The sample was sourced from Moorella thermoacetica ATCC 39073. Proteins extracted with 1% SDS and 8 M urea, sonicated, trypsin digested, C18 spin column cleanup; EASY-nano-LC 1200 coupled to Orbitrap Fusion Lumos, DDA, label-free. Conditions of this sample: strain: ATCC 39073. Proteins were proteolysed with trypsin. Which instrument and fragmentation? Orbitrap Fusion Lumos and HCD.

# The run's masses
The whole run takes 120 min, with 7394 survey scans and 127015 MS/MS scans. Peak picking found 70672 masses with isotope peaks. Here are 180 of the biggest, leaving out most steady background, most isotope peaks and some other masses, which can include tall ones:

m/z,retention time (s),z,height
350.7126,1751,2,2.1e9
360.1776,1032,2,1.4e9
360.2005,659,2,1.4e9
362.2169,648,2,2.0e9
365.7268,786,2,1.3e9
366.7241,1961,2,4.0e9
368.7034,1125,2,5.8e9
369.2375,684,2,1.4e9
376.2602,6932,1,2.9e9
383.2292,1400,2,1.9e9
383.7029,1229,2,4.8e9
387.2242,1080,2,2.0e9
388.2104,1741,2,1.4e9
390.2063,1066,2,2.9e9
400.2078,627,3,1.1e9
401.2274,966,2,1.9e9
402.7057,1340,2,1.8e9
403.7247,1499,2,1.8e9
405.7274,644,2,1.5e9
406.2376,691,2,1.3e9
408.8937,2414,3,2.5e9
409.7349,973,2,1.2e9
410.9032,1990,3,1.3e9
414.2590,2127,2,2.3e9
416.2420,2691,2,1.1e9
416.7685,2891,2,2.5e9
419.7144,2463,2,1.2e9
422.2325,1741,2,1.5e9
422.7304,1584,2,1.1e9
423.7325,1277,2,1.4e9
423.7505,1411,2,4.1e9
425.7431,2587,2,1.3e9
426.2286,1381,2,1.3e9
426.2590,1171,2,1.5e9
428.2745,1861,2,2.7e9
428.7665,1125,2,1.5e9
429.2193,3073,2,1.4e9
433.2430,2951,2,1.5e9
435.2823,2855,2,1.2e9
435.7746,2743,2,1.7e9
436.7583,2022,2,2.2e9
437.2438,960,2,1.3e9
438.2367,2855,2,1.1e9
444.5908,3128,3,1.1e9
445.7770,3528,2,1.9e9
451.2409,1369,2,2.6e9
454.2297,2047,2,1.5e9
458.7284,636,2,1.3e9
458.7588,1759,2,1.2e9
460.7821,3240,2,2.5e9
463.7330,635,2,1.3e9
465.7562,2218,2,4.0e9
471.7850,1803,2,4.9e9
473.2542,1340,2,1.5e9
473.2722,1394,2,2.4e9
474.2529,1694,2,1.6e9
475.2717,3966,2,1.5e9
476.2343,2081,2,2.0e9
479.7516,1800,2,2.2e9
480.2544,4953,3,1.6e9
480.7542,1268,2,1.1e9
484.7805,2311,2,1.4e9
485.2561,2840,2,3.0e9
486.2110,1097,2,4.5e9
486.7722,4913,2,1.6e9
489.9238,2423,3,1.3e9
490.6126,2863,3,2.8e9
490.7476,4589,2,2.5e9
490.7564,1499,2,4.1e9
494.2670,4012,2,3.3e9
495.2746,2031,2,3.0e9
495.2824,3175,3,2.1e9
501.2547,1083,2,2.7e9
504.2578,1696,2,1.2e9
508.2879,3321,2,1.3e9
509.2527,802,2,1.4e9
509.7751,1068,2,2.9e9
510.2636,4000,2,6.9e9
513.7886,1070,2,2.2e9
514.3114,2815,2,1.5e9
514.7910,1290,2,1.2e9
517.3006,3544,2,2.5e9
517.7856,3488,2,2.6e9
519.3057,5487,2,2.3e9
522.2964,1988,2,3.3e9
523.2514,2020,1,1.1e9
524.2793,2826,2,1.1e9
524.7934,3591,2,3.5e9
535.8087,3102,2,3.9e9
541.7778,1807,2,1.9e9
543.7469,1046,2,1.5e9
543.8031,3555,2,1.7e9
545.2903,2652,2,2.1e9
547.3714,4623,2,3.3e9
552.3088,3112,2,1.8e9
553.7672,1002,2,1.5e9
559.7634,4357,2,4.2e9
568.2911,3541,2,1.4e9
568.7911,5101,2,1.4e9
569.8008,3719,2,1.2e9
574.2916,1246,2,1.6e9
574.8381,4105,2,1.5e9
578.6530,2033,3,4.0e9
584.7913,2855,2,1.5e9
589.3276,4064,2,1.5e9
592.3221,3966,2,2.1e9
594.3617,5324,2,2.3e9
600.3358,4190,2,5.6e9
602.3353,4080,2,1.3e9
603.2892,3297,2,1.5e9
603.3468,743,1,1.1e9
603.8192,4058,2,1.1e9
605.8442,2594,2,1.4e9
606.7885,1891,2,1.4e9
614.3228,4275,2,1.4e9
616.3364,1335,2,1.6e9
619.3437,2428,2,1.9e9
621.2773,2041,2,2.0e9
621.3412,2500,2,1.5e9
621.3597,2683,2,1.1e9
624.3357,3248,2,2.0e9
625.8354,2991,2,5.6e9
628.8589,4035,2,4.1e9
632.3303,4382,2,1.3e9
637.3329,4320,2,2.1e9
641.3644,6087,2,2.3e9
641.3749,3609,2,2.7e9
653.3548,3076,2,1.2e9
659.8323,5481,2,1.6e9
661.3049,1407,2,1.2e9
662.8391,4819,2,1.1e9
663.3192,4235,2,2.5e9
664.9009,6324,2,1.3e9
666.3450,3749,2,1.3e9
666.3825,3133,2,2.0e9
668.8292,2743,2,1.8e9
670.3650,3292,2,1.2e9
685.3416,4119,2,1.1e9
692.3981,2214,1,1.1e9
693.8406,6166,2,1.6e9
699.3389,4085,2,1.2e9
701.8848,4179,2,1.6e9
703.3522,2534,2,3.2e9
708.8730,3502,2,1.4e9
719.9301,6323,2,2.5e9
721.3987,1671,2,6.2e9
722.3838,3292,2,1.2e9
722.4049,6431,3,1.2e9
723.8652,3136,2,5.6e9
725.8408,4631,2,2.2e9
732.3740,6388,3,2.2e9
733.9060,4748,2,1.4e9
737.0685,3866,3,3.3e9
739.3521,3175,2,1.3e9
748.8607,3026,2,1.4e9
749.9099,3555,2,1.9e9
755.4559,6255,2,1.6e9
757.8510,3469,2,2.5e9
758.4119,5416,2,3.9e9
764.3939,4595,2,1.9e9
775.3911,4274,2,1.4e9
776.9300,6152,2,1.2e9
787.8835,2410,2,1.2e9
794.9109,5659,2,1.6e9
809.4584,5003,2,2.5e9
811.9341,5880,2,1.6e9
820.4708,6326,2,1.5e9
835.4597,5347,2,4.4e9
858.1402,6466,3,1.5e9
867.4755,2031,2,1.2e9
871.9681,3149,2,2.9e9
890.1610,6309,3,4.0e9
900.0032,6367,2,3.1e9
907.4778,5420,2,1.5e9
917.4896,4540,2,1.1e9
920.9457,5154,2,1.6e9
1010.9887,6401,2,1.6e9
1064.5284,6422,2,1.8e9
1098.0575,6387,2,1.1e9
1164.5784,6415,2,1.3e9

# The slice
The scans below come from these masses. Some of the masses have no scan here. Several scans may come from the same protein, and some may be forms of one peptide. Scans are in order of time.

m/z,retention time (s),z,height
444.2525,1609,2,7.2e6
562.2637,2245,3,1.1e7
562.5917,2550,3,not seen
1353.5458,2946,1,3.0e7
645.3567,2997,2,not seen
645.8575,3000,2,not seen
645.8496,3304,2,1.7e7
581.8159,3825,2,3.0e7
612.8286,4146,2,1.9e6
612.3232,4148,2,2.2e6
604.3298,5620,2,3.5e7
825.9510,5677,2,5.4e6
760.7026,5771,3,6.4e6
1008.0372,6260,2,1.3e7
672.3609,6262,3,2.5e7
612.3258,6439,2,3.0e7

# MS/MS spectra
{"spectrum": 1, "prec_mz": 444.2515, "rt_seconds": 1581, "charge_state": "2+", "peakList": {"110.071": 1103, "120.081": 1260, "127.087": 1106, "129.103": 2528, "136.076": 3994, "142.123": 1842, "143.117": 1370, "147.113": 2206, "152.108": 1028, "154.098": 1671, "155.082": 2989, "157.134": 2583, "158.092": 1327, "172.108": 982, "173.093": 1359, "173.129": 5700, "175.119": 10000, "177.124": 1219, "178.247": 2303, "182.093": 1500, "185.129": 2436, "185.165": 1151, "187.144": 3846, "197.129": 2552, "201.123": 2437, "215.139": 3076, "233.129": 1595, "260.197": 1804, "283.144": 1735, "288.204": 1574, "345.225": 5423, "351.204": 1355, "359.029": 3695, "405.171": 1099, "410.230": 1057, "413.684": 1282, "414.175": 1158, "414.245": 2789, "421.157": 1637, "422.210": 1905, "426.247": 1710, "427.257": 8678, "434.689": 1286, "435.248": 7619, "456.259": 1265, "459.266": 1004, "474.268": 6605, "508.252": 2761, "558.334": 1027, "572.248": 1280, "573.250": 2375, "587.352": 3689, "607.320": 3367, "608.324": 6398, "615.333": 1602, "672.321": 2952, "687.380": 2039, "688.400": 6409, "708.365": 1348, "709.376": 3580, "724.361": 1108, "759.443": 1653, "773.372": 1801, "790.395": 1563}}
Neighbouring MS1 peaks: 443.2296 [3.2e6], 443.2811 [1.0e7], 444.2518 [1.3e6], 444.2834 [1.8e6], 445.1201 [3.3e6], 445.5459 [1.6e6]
Interpreted peaks: 175.119 = y1, 288.204 = y2, 345.225 = y3, 474.268 = y4, 587.352 = y5, 688.400 = y6, 759.443 = y7, 158.092 = y1-NH3, 456.259 = y4-H2O, 182.093 = b2-H2O, 283.144 = b3-H2O, 172.108 = a2, 435.248 = prec-H2O 2+
Hits: {"QATLEGIR": 0.99}
Protein: Mycofactocin maturase MftC (Moth_1247, Q2RJ28)

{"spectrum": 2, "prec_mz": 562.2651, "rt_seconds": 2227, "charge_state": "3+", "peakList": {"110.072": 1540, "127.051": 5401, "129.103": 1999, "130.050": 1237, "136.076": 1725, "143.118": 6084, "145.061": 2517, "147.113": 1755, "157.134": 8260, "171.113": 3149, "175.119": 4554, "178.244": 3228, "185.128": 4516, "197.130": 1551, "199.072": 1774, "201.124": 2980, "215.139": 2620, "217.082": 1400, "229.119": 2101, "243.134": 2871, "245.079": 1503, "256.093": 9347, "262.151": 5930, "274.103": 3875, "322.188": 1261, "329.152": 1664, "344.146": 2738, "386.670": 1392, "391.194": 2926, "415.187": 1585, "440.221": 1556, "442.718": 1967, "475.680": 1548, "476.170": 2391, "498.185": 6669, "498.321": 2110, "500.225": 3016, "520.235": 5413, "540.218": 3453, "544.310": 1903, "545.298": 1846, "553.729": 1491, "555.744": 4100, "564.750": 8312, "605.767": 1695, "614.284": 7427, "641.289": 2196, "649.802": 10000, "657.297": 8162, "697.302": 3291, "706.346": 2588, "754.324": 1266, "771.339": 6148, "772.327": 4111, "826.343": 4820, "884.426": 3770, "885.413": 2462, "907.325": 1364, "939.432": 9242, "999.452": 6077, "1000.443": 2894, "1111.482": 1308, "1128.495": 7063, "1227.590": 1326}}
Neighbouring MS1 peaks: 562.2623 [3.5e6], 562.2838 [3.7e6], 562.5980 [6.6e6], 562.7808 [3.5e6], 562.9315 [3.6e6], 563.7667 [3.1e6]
Interpreted peaks: 175.119 = y1, 262.151 = y2, 391.194 = y3, 520.235 = y4, 657.297 = y5, 329.152 = y5 2+, 771.339 = y6, 884.426 = y7, 442.718 = y7 2+, 999.452 = y8, 500.225 = y8 2+, 1128.495 = y9, 564.750 = y9 2+, 614.284 = y10 2+, 649.802 = y11 2+, 706.346 = y12 2+, 145.061 = b2, 274.103 = b3, 555.744 = y9-H2O 2+, 605.767 = y10-NH3 2+, 641.289 = y11-NH3 2+, 127.051 = b2-H2O, 256.093 = b3-H2O, 143.118 = internal-AV-CO, 157.134 = internal-LA-CO, 171.113 = internal-AV, 185.128 = internal-LA, 199.072 = internal-SE-H2O, 201.124 = internal-VE-CO, 215.139 = internal-EL-CO, 217.082 = internal-SE, 229.119 = internal-VE, 243.134 = internal-EL, 245.079 = internal-ED, 344.146 = internal-VED, 415.187 = internal-AVED, 110.072 = H immonium
Hits: {"GSELAVEDLNHEESR": 0.99}
Protein: Mycofactocin maturase MftC (Moth_1247, Q2RJ28)

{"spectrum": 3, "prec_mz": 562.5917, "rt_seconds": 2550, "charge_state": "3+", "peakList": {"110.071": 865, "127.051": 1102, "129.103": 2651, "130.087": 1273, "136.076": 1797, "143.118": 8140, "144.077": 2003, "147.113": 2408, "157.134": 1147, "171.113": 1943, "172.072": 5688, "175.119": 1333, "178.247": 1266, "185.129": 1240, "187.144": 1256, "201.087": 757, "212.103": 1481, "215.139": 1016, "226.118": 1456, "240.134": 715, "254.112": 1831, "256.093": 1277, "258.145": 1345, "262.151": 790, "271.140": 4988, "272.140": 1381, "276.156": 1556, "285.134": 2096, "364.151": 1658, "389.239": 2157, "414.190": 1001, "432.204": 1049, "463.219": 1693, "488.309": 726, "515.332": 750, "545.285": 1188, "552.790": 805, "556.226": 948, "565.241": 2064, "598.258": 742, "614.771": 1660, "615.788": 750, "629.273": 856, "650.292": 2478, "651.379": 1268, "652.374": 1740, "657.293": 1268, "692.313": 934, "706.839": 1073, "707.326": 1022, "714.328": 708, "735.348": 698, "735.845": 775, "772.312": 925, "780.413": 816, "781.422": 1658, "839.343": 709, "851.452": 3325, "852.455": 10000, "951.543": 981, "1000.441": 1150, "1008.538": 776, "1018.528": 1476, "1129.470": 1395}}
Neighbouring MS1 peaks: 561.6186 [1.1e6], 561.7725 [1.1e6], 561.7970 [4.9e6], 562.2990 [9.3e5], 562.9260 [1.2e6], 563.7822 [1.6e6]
Against scan 2, the neutral mass is about 0.98 Da heavier. The peaks in common include scan 2's y1, y2 and y5. Shifted by that mass, divided by the ion's charge: scan 2's y6 to 772.312, y8 to 1000.441, y9 to 1129.470, y9 2+ to 565.241, y10 2+ to 614.771.
Interpreted peaks: 175.119 = y1, 262.151 = y2, 657.293 = y5, 772.312 = y6, 1000.441 = y8, 1129.470 = y9, 565.241 = y9 2+, 614.771 = y10 2+, 650.292 = y11 2+, 706.839 = y12 2+, 556.226 = y9-H2O 2+, 127.051 = b2-H2O, 256.093 = b3-H2O, 110.071 = H immonium
Hits: {"GSELAVEDLN[+0.9840]HEESR": 0.98}
Protein: Mycofactocin maturase MftC (Moth_1247, Q2RJ28)

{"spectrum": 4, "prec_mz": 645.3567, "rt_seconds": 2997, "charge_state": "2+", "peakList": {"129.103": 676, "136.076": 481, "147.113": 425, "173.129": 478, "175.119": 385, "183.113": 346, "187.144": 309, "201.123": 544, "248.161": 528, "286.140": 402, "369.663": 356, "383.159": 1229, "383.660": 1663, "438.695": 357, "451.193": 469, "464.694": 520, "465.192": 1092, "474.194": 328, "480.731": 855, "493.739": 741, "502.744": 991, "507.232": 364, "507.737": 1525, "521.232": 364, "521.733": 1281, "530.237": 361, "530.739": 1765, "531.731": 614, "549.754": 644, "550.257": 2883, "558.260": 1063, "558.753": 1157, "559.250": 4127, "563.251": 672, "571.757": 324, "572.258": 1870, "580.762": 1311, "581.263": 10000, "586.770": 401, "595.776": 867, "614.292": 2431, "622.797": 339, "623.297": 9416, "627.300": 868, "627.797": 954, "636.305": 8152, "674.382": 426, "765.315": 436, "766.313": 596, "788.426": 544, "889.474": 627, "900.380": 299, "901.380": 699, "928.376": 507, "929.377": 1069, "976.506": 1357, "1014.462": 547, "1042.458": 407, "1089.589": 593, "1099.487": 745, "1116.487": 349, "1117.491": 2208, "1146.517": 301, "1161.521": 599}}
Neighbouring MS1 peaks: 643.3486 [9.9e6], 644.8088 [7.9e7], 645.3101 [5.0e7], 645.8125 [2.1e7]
Interpreted peaks: 175.119 = y1, 674.382 = y6, 788.426 = y7, 889.474 = y8, 976.506 = y9, 1089.589 = y10, 201.123 = b2, 183.113 = b2-H2O, 173.129 = a2
Hits: {"VTLSTNGTLIDR": 0.90}
Protein: Mycofactocin maturase MftC (Moth_1247, Q2RJ28)

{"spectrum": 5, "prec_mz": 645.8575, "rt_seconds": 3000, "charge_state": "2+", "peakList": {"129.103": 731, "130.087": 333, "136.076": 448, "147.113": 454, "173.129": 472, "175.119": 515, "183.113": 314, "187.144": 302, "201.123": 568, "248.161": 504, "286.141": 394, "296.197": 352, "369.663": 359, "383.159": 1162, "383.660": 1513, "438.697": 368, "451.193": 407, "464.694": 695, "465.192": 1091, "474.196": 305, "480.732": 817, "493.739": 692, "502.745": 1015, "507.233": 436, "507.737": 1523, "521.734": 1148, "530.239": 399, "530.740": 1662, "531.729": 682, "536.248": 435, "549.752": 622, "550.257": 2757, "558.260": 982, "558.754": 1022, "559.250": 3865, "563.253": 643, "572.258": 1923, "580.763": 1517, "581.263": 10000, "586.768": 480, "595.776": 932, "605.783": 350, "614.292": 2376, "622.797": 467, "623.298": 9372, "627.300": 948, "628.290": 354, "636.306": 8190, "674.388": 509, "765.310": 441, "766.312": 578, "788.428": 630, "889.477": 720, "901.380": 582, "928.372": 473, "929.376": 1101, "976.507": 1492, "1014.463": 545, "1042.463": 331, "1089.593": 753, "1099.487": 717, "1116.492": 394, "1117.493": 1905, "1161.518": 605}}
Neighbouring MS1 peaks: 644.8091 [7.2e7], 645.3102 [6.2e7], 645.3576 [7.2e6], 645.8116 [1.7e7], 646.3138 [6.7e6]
Interpreted peaks: 175.119 = y1, 674.388 = y6, 788.428 = y7, 889.477 = y8, 976.507 = y9, 1089.593 = y10, 201.123 = b2, 183.113 = b2-H2O, 296.197 = b3-H2O, 173.129 = a2
Hits: {"VTLSTNGTLIDR with an M+1 precursor": 0.90}
Protein: Mycofactocin maturase MftC (Moth_1247, Q2RJ28)

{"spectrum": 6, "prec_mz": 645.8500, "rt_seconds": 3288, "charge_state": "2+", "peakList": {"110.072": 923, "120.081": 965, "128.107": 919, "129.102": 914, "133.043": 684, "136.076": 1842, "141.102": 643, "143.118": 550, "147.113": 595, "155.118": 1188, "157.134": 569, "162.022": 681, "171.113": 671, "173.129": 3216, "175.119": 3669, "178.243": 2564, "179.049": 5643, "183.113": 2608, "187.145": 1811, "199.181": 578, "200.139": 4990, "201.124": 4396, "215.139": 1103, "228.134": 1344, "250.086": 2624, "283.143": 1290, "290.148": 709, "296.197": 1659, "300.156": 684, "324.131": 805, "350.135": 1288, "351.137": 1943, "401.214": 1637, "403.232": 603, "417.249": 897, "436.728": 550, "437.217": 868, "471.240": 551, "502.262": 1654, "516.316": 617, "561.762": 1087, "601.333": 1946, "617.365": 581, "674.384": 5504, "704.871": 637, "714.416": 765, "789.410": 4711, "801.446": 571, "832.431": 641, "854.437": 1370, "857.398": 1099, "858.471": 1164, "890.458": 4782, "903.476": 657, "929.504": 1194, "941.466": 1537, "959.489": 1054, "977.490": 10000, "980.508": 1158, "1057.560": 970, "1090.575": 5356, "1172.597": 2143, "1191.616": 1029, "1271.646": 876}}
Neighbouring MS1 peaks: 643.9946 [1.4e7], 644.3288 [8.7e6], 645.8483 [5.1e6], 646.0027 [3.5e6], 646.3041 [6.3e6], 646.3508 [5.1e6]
Relative to scan 4, the neutral mass is about 0.99 Da heavier. Shared peaks include scan 4's b2, y1 and y6. Moved by the same mass: that scan's y7 to 789.410, y8 to 890.458, y9 to 977.490, y10 to 1090.575.
Interpreted peaks: 175.119 = y1, 290.148 = y2, 403.232 = y3, 516.316 = y4, 617.365 = y5, 674.384 = y6, 789.410 = y7, 890.458 = y8, 977.490 = y9, 1090.575 = y10, 1191.616 = y11, 201.124 = b2, 436.728 = y8-H2O 2+, 437.217 = y8-NH3 2+, 959.489 = y9-H2O, 183.113 = b2-H2O, 296.197 = b3-H2O, 173.129 = a2, 187.145 = internal-TL-CO, 215.139 = internal-TL
Hits: {"VTLSTN[+0.9840]GTLIDR": 0.99}
Protein: Mycofactocin maturase MftC (Moth_1247, Q2RJ28)

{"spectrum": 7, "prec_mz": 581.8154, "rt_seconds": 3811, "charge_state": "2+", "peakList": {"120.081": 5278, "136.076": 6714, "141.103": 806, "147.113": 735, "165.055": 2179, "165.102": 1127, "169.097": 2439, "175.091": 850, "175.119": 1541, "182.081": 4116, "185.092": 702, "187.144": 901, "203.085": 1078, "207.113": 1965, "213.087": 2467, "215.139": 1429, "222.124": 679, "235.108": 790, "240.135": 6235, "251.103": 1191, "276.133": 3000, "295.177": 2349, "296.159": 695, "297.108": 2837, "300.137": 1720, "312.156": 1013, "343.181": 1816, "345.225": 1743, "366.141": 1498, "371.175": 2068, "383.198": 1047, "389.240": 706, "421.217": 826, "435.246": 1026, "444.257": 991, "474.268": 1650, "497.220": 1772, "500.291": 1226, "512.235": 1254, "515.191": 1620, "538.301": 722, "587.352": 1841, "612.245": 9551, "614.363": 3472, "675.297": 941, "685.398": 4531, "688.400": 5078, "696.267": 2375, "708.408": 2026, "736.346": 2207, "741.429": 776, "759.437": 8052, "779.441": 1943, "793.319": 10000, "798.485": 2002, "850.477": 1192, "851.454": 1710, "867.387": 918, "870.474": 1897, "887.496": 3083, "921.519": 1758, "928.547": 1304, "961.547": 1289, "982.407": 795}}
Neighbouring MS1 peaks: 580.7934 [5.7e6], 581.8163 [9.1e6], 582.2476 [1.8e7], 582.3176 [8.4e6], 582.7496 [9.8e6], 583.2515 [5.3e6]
Relative to scan 1, this peptide measures about 275.13 Da heavier. The peaks in common include scan 1's y1, y3, y4, y5, y6 and y7.
Interpreted peaks: 175.119 = y1, 345.225 = y3, 474.268 = y4, 587.352 = y5, 688.400 = y6, 759.437 = y7, 887.496 = y8, 276.133 = b3, 741.429 = y7-H2O, 870.474 = y8-NH3, 435.246 = y8-H2O 2+, 120.081 = F immonium
Hits: {"GAFQATLEGIR": 0.99}
Protein: Mycofactocin maturase MftC (Moth_1247, Q2RJ28)
Likely co-fragmented peptide: APAMPPGGGMDY (2+), giving 169.097 = b2, 182.081 = y1, 240.135 = b3, 297.108 = y2, 371.175 = b4, 696.267 = y7, 736.346 = b9, 793.319 = y8, 867.387 = b10, 982.407 = b11

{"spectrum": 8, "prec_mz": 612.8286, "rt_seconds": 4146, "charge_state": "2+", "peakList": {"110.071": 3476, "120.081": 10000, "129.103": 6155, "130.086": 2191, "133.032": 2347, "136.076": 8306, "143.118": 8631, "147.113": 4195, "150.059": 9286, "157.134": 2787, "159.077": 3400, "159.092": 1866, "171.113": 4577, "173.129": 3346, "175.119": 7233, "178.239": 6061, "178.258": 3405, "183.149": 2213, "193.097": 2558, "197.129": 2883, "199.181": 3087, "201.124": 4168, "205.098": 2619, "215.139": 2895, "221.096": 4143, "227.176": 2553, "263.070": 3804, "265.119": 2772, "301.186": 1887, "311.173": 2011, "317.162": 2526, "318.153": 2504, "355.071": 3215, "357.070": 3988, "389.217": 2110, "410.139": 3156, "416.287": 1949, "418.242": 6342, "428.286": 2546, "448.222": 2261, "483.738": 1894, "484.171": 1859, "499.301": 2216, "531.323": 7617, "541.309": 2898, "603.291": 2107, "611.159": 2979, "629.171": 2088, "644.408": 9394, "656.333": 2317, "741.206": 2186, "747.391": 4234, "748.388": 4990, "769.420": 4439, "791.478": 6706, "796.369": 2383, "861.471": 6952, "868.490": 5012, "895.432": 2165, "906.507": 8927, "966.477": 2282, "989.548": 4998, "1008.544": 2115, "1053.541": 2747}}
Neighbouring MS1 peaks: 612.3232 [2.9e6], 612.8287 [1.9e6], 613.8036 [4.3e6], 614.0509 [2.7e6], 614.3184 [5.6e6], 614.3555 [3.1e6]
Interpreted peaks: 175.119 = y1, 418.242 = y4, 531.323 = y5, 644.408 = y6, 791.478 = y7, 906.507 = y8, 1053.541 = y9, 171.113 = b2, 318.153 = b3, 989.548 = y9-CH4SO, 143.118 = a2, 410.139 = internal-M[+15.9949]DF, 120.081 = F immonium
Hits: {"AVM[+15.9949]DFLITAAR with an M+1 precursor": 0.99}
Protein: Mycofactocin maturase MftC (Moth_1247, Q2RJ28)

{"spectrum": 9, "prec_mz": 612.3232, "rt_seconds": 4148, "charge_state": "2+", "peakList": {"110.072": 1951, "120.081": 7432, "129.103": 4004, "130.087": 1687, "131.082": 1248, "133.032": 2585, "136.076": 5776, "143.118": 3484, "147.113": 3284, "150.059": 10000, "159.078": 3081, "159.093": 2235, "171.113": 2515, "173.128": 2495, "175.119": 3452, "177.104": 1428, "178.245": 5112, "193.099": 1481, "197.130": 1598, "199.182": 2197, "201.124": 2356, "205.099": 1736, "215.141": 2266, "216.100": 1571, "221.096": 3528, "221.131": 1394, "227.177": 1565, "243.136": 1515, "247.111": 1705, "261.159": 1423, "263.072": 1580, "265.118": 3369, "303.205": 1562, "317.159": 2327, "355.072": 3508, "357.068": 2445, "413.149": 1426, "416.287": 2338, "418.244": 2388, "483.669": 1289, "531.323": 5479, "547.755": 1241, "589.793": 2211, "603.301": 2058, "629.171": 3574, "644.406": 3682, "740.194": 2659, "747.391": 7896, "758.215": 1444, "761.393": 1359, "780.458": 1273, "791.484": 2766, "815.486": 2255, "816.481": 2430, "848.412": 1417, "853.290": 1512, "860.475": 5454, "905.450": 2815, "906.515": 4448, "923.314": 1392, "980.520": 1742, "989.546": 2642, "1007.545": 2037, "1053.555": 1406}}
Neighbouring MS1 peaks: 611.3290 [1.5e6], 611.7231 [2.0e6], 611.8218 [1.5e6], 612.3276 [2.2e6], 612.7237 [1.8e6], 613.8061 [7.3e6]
Interpreted peaks: 175.119 = y1, 418.244 = y4, 531.323 = y5, 644.406 = y6, 791.484 = y7, 906.515 = y8, 1053.555 = y9, 171.113 = b2, 989.546 = y9-CH4SO, 143.118 = a2, 120.081 = F immonium
Hits: {"AVM[+15.9949]DFLITAAR": 0.90}
Protein: Mycofactocin maturase MftC (Moth_1247, Q2RJ28)

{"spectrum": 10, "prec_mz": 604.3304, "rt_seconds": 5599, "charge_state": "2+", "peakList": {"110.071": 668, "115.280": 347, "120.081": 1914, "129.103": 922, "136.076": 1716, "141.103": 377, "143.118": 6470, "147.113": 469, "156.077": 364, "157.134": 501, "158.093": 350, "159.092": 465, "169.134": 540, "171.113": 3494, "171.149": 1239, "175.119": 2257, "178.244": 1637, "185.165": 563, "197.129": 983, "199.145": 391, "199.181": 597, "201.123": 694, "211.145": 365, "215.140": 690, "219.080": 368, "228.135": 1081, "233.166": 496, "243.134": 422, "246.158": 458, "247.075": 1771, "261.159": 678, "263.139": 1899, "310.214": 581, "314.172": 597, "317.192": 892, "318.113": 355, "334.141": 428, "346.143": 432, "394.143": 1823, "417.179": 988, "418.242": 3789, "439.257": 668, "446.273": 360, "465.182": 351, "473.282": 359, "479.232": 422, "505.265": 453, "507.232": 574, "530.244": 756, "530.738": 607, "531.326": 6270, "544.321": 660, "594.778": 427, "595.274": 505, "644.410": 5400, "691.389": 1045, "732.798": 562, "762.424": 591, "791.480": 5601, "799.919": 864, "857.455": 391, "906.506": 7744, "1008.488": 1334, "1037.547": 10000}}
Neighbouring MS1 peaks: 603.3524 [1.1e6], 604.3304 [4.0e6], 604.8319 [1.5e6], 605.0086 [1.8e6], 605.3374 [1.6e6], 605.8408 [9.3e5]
Relative to scan 9, the neutral mass is about 15.99 Da lighter. Recurring here: scan 9's b2, y1, y4, y5, y6, y7 and y8. Shifted by that mass: that scan's y9 to 1037.547.
Interpreted peaks: 175.119 = y1, 246.158 = y2, 317.192 = y3, 418.242 = y4, 531.326 = y5, 644.410 = y6, 791.480 = y7, 906.506 = y8, 1037.547 = y9, 171.113 = b2, 417.179 = b4, 158.093 = y1-NH3, 143.118 = a2, 197.129 = internal-IT-H2O, 215.140 = internal-IT, 219.080 = internal-MD-CO, 233.166 = internal-FL-CO, 247.075 = internal-MD, 261.159 = internal-FL, 346.143 = internal-VMD, 394.143 = internal-MDF, 507.232 = internal-MDFL, 120.081 = F immonium
Hits: {"AVMDFLITAAR": 0.99}
Protein: Mycofactocin maturase MftC (Moth_1247, Q2RJ28)

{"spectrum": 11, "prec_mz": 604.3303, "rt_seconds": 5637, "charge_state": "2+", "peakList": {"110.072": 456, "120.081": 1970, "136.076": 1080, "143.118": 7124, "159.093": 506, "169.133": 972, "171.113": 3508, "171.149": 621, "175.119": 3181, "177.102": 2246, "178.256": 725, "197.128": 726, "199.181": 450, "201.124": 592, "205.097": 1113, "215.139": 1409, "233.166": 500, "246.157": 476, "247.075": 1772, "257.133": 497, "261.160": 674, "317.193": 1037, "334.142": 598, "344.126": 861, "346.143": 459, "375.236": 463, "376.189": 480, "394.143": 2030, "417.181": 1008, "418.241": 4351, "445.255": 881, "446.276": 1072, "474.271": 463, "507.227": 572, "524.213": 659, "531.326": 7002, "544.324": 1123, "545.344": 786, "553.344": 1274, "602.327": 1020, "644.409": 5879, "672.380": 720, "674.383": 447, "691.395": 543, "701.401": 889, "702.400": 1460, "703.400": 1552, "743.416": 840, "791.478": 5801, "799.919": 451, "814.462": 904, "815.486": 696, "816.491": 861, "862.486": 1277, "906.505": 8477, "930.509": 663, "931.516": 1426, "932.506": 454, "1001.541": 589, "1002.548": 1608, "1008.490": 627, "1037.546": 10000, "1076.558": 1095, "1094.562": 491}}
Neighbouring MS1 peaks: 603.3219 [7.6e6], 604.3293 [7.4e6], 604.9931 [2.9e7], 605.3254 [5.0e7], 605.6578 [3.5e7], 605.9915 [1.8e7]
The same precursor as scan 10. Recurring here: that scan's y2, y3, y4, y5, y6, y7, y8 and y9.
Interpreted peaks: 175.119 = y1, 246.157 = y2, 317.193 = y3, 418.241 = y4, 531.326 = y5, 644.409 = y6, 791.478 = y7, 906.505 = y8, 1037.546 = y9, 171.113 = b2, 417.181 = b4, 143.118 = a2, 197.128 = internal-IT-H2O, 215.139 = internal-IT, 233.166 = internal-FL-CO, 247.075 = internal-MD, 261.160 = internal-FL, 346.143 = internal-VMD, 376.189 = internal-DFL, 394.143 = internal-MDF, 507.227 = internal-MDFL, 120.081 = F immonium
Hits: {"AVMDFLITAAR": 0.99}
Protein: Mycofactocin maturase MftC (Moth_1247, Q2RJ28)
Likely co-fragmented peptide: LGSVSIPMDVAAQVVNGR (3+), giving 445.255 = y4, 544.324 = y5, 672.380 = y6, 743.416 = y7

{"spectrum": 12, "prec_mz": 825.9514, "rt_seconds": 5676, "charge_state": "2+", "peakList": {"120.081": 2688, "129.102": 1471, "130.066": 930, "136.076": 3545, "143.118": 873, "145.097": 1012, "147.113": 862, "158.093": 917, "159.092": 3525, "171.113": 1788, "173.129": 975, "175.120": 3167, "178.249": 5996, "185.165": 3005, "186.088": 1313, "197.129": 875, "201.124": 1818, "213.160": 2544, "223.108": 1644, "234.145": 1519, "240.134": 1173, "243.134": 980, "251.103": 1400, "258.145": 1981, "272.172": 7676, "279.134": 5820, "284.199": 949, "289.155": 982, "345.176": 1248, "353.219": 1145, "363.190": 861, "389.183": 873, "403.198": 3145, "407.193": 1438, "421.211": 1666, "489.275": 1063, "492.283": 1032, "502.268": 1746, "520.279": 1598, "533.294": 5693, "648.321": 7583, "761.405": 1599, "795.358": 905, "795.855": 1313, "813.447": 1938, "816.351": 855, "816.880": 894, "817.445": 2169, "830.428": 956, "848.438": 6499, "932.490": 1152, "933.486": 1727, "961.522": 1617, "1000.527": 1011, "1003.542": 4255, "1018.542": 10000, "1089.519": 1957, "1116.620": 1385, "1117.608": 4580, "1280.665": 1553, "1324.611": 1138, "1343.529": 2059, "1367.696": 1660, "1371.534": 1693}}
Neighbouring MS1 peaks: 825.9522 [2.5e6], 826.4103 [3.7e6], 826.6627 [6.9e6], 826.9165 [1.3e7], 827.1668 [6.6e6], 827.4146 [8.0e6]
Interpreted peaks: 147.113 = y1, 234.145 = y2, 363.190 = y3, 533.294 = y5, 648.321 = y6, 761.405 = y7, 848.438 = y8, 961.522 = y9, 1018.542 = y10, 1117.608 = y11, 1280.665 = y12, 1367.696 = y13, 171.113 = b2, 284.199 = b3, 129.102 = y1-H2O, 345.176 = y3-H2O, 830.428 = y8-H2O, 1000.527 = y10-H2O, 353.219 = b4-H2O, 143.118 = a2, 817.445 = prec-NH3 2+, 173.129 = internal-IS-CO, 201.124 = internal-IS, 223.108 = internal-SY-CO, 240.134 = internal-GIS-H2O, 243.134 = internal-IE, 251.103 = internal-SY, 258.145 = internal-GIS, 407.193 = internal-SYVG, 421.211 = internal-GISY, 136.076 = Y immonium
Hits: {"IGISYVGISLDGIESK": 0.99}
Protein: Mycofactocin maturase MftC (Moth_1247, Q2RJ28)

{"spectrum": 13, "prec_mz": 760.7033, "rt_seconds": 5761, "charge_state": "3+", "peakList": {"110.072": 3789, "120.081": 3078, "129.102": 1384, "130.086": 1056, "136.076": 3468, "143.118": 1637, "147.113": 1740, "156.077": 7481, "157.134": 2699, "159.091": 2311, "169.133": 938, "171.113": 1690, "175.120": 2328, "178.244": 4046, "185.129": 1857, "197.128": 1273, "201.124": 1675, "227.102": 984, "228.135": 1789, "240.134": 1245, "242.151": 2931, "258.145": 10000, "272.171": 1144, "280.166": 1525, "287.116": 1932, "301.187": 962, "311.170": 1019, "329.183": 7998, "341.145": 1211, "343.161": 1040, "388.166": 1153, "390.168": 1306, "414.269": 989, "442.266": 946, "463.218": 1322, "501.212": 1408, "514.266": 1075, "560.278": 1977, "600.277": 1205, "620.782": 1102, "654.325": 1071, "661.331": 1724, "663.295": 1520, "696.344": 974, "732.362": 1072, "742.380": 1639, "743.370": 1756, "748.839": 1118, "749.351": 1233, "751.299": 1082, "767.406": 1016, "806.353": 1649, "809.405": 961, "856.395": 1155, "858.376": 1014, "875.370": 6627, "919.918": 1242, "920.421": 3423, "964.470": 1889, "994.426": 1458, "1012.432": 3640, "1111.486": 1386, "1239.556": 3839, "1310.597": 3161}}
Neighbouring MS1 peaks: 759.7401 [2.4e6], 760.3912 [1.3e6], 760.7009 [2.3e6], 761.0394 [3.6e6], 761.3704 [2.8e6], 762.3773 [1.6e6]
Interpreted peaks: 156.077 = y1, 287.116 = y2, 388.166 = y3, 663.295 = y5, 875.370 = y7, 1012.432 = y8, 1239.556 = y11, 1310.597 = y12, 748.839 = y13 2+, 806.353 = y14 2+, 919.918 = y17 2+, 258.145 = b3, 329.183 = b4, 442.266 = b5, 809.405 = b17 2+, 994.426 = y8-H2O, 240.134 = b3-H2O, 311.170 = b4-H2O, 301.187 = a4, 414.269 = a5, 143.118 = internal-GI-CO, 157.134 = internal-IA-CO, 171.113 = internal-GI, 185.129 = internal-IA, 228.135 = internal-GAV, 242.151 = internal-GIA, 341.145 = internal-PDQ, 343.161 = internal-GAVD, 110.072 = H immonium, 120.081 = F immonium, 159.091 = W immonium
Hits: {"SGIAIGAVDWAGAVHPDQFTMH": 0.99}
Protein: Mycofactocin maturase MftC (Moth_1247, Q2RJ28)

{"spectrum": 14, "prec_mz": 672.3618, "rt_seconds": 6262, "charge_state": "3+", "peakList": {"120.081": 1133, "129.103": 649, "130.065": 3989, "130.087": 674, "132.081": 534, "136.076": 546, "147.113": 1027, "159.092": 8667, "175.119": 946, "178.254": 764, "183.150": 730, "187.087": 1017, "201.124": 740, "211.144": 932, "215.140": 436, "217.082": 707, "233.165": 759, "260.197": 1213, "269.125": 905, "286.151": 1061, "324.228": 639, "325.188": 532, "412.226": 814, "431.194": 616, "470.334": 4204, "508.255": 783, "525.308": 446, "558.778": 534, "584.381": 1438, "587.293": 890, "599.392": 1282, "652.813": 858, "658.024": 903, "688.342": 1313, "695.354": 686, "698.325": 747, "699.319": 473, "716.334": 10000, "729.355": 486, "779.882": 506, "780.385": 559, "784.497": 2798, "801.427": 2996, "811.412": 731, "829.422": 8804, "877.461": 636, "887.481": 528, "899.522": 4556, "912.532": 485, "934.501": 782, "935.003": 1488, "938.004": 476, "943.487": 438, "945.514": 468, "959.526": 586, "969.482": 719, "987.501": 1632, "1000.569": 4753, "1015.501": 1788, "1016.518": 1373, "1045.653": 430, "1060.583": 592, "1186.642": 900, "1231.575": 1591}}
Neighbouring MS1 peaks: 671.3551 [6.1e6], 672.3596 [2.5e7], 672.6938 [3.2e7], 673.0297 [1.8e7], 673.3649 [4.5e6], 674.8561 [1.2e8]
Interpreted peaks: 147.113 = y1, 260.197 = y2, 470.334 = y4, 584.381 = y5, 784.497 = y7, 899.522 = y8, 1000.569 = y9, 1186.642 = y10, 286.151 = b2, 587.293 = b5, 716.334 = b6, 829.422 = b7, 1015.501 = b8, 508.255 = b8 2+, 558.778 = b9 2+, 1231.575 = b10, 129.103 = y1-H2O, 130.087 = y1-NH3, 934.501 = y16-H2O 2+, 935.003 = y16-NH3 2+, 269.125 = b2-NH3, 698.325 = b6-H2O, 811.412 = b7-H2O, 688.342 = a6, 801.427 = a7, 987.501 = a8, 183.150 = internal-PL-CO, 201.124 = internal-LS, 211.144 = internal-PL, 217.082 = internal-TD, 324.228 = internal-PLL, 325.188 = internal-NPL, 431.194 = internal-PFGE, 120.081 = F immonium, 159.092 = W immonium
Hits: {"ERPFGEIWTDLSNPLLK": 0.99}
Protein: Mycofactocin maturase MftC (Moth_1247, Q2RJ28)

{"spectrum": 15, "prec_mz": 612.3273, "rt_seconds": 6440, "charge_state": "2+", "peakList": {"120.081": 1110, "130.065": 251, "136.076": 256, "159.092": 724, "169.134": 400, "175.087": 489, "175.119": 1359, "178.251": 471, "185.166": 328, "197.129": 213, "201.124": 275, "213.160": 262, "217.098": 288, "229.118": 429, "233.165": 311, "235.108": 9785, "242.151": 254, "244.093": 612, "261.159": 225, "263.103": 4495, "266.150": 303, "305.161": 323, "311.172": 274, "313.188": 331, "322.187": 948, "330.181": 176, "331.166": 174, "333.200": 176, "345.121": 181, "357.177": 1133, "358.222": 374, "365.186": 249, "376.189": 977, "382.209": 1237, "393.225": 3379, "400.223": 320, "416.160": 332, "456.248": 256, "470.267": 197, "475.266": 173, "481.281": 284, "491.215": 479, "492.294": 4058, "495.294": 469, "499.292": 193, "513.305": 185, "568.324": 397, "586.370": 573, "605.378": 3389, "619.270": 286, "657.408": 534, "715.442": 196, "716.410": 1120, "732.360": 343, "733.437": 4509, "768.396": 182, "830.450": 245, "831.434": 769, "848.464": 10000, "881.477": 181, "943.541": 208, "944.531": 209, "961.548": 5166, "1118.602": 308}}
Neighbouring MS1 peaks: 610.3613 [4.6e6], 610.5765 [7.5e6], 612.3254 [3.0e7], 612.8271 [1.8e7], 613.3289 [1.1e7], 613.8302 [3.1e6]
Interpreted peaks: 175.119 = y1, 322.187 = y2, 393.225 = y3, 492.294 = y4, 605.378 = y5, 733.437 = y6, 848.464 = y7, 961.548 = y8, 481.281 = y8 2+, 263.103 = b2, 376.189 = b3, 491.215 = b4, 619.270 = b5, 732.360 = b6, 305.161 = y2-NH3, 475.266 = y4-NH3, 716.410 = y6-NH3, 830.450 = y7-H2O, 943.541 = y8-H2O, 235.108 = a2, 185.166 = internal-LV-CO, 201.124 = internal-LD-CO, 213.160 = internal-LV, 229.118 = internal-LD, 233.165 = internal-FL-CO, 242.151 = internal-QL, 244.093 = internal-DQ, 261.159 = internal-FL, 357.177 = internal-LDQ, 456.248 = internal-DQLV, 120.081 = F immonium
Hits: {"DFLDQLVAFR": 0.99}
Protein: Mycofactocin maturase MftC (Moth_1247, Q2RJ28)

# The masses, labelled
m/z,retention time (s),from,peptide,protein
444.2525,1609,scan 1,QATLEGIR,Mycofactocin maturase MftC (Q2RJ28)
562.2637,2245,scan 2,GSELAVEDLNHEESR,Mycofactocin maturase MftC (Q2RJ28)
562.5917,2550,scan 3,GSELAVEDLN[+0.9840]HEESR,Mycofactocin maturase MftC (Q2RJ28)
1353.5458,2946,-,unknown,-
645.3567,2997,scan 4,VTLSTNGTLIDR,Mycofactocin maturase MftC (Q2RJ28)
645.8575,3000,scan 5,VTLSTNGTLIDR with an M+1 precursor,Mycofactocin maturase MftC (Q2RJ28)
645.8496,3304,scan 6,VTLSTN[+0.9840]GTLIDR,Mycofactocin maturase MftC (Q2RJ28)
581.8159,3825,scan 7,GAFQATLEGIR,Mycofactocin maturase MftC (Q2RJ28)
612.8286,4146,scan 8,AVM[+15.9949]DFLITAAR with an M+1 precursor,Mycofactocin maturase MftC (Q2RJ28)
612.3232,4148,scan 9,AVM[+15.9949]DFLITAAR,Mycofactocin maturase MftC (Q2RJ28)
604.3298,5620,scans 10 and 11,AVMDFLITAAR,Mycofactocin maturase MftC (Q2RJ28)
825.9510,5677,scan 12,IGISYVGISLDGIESK,Mycofactocin maturase MftC (Q2RJ28)
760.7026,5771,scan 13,SGIAIGAVDWAGAVHPDQFTMH,Mycofactocin maturase MftC (Q2RJ28)
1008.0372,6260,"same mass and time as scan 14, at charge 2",ERPFGEIWTDLSNPLLK,Mycofactocin maturase MftC (Q2RJ28)
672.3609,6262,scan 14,ERPFGEIWTDLSNPLLK,Mycofactocin maturase MftC (Q2RJ28)
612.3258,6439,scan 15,DFLDQLVAFR,Mycofactocin maturase MftC (Q2RJ28)

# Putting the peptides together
- Scans 1, 2, 3, 4, 5, 6, 7, 8, 9, 10, 11, 12, 13, 14 and 15: 9 peptides of Mycofactocin maturase MftC (Moth_1247, Q2RJ28). These scans cover residues 37-46, 77-88, 97-112, 121-131, 180-205, 255-276 and 284-300 of its 355 residues.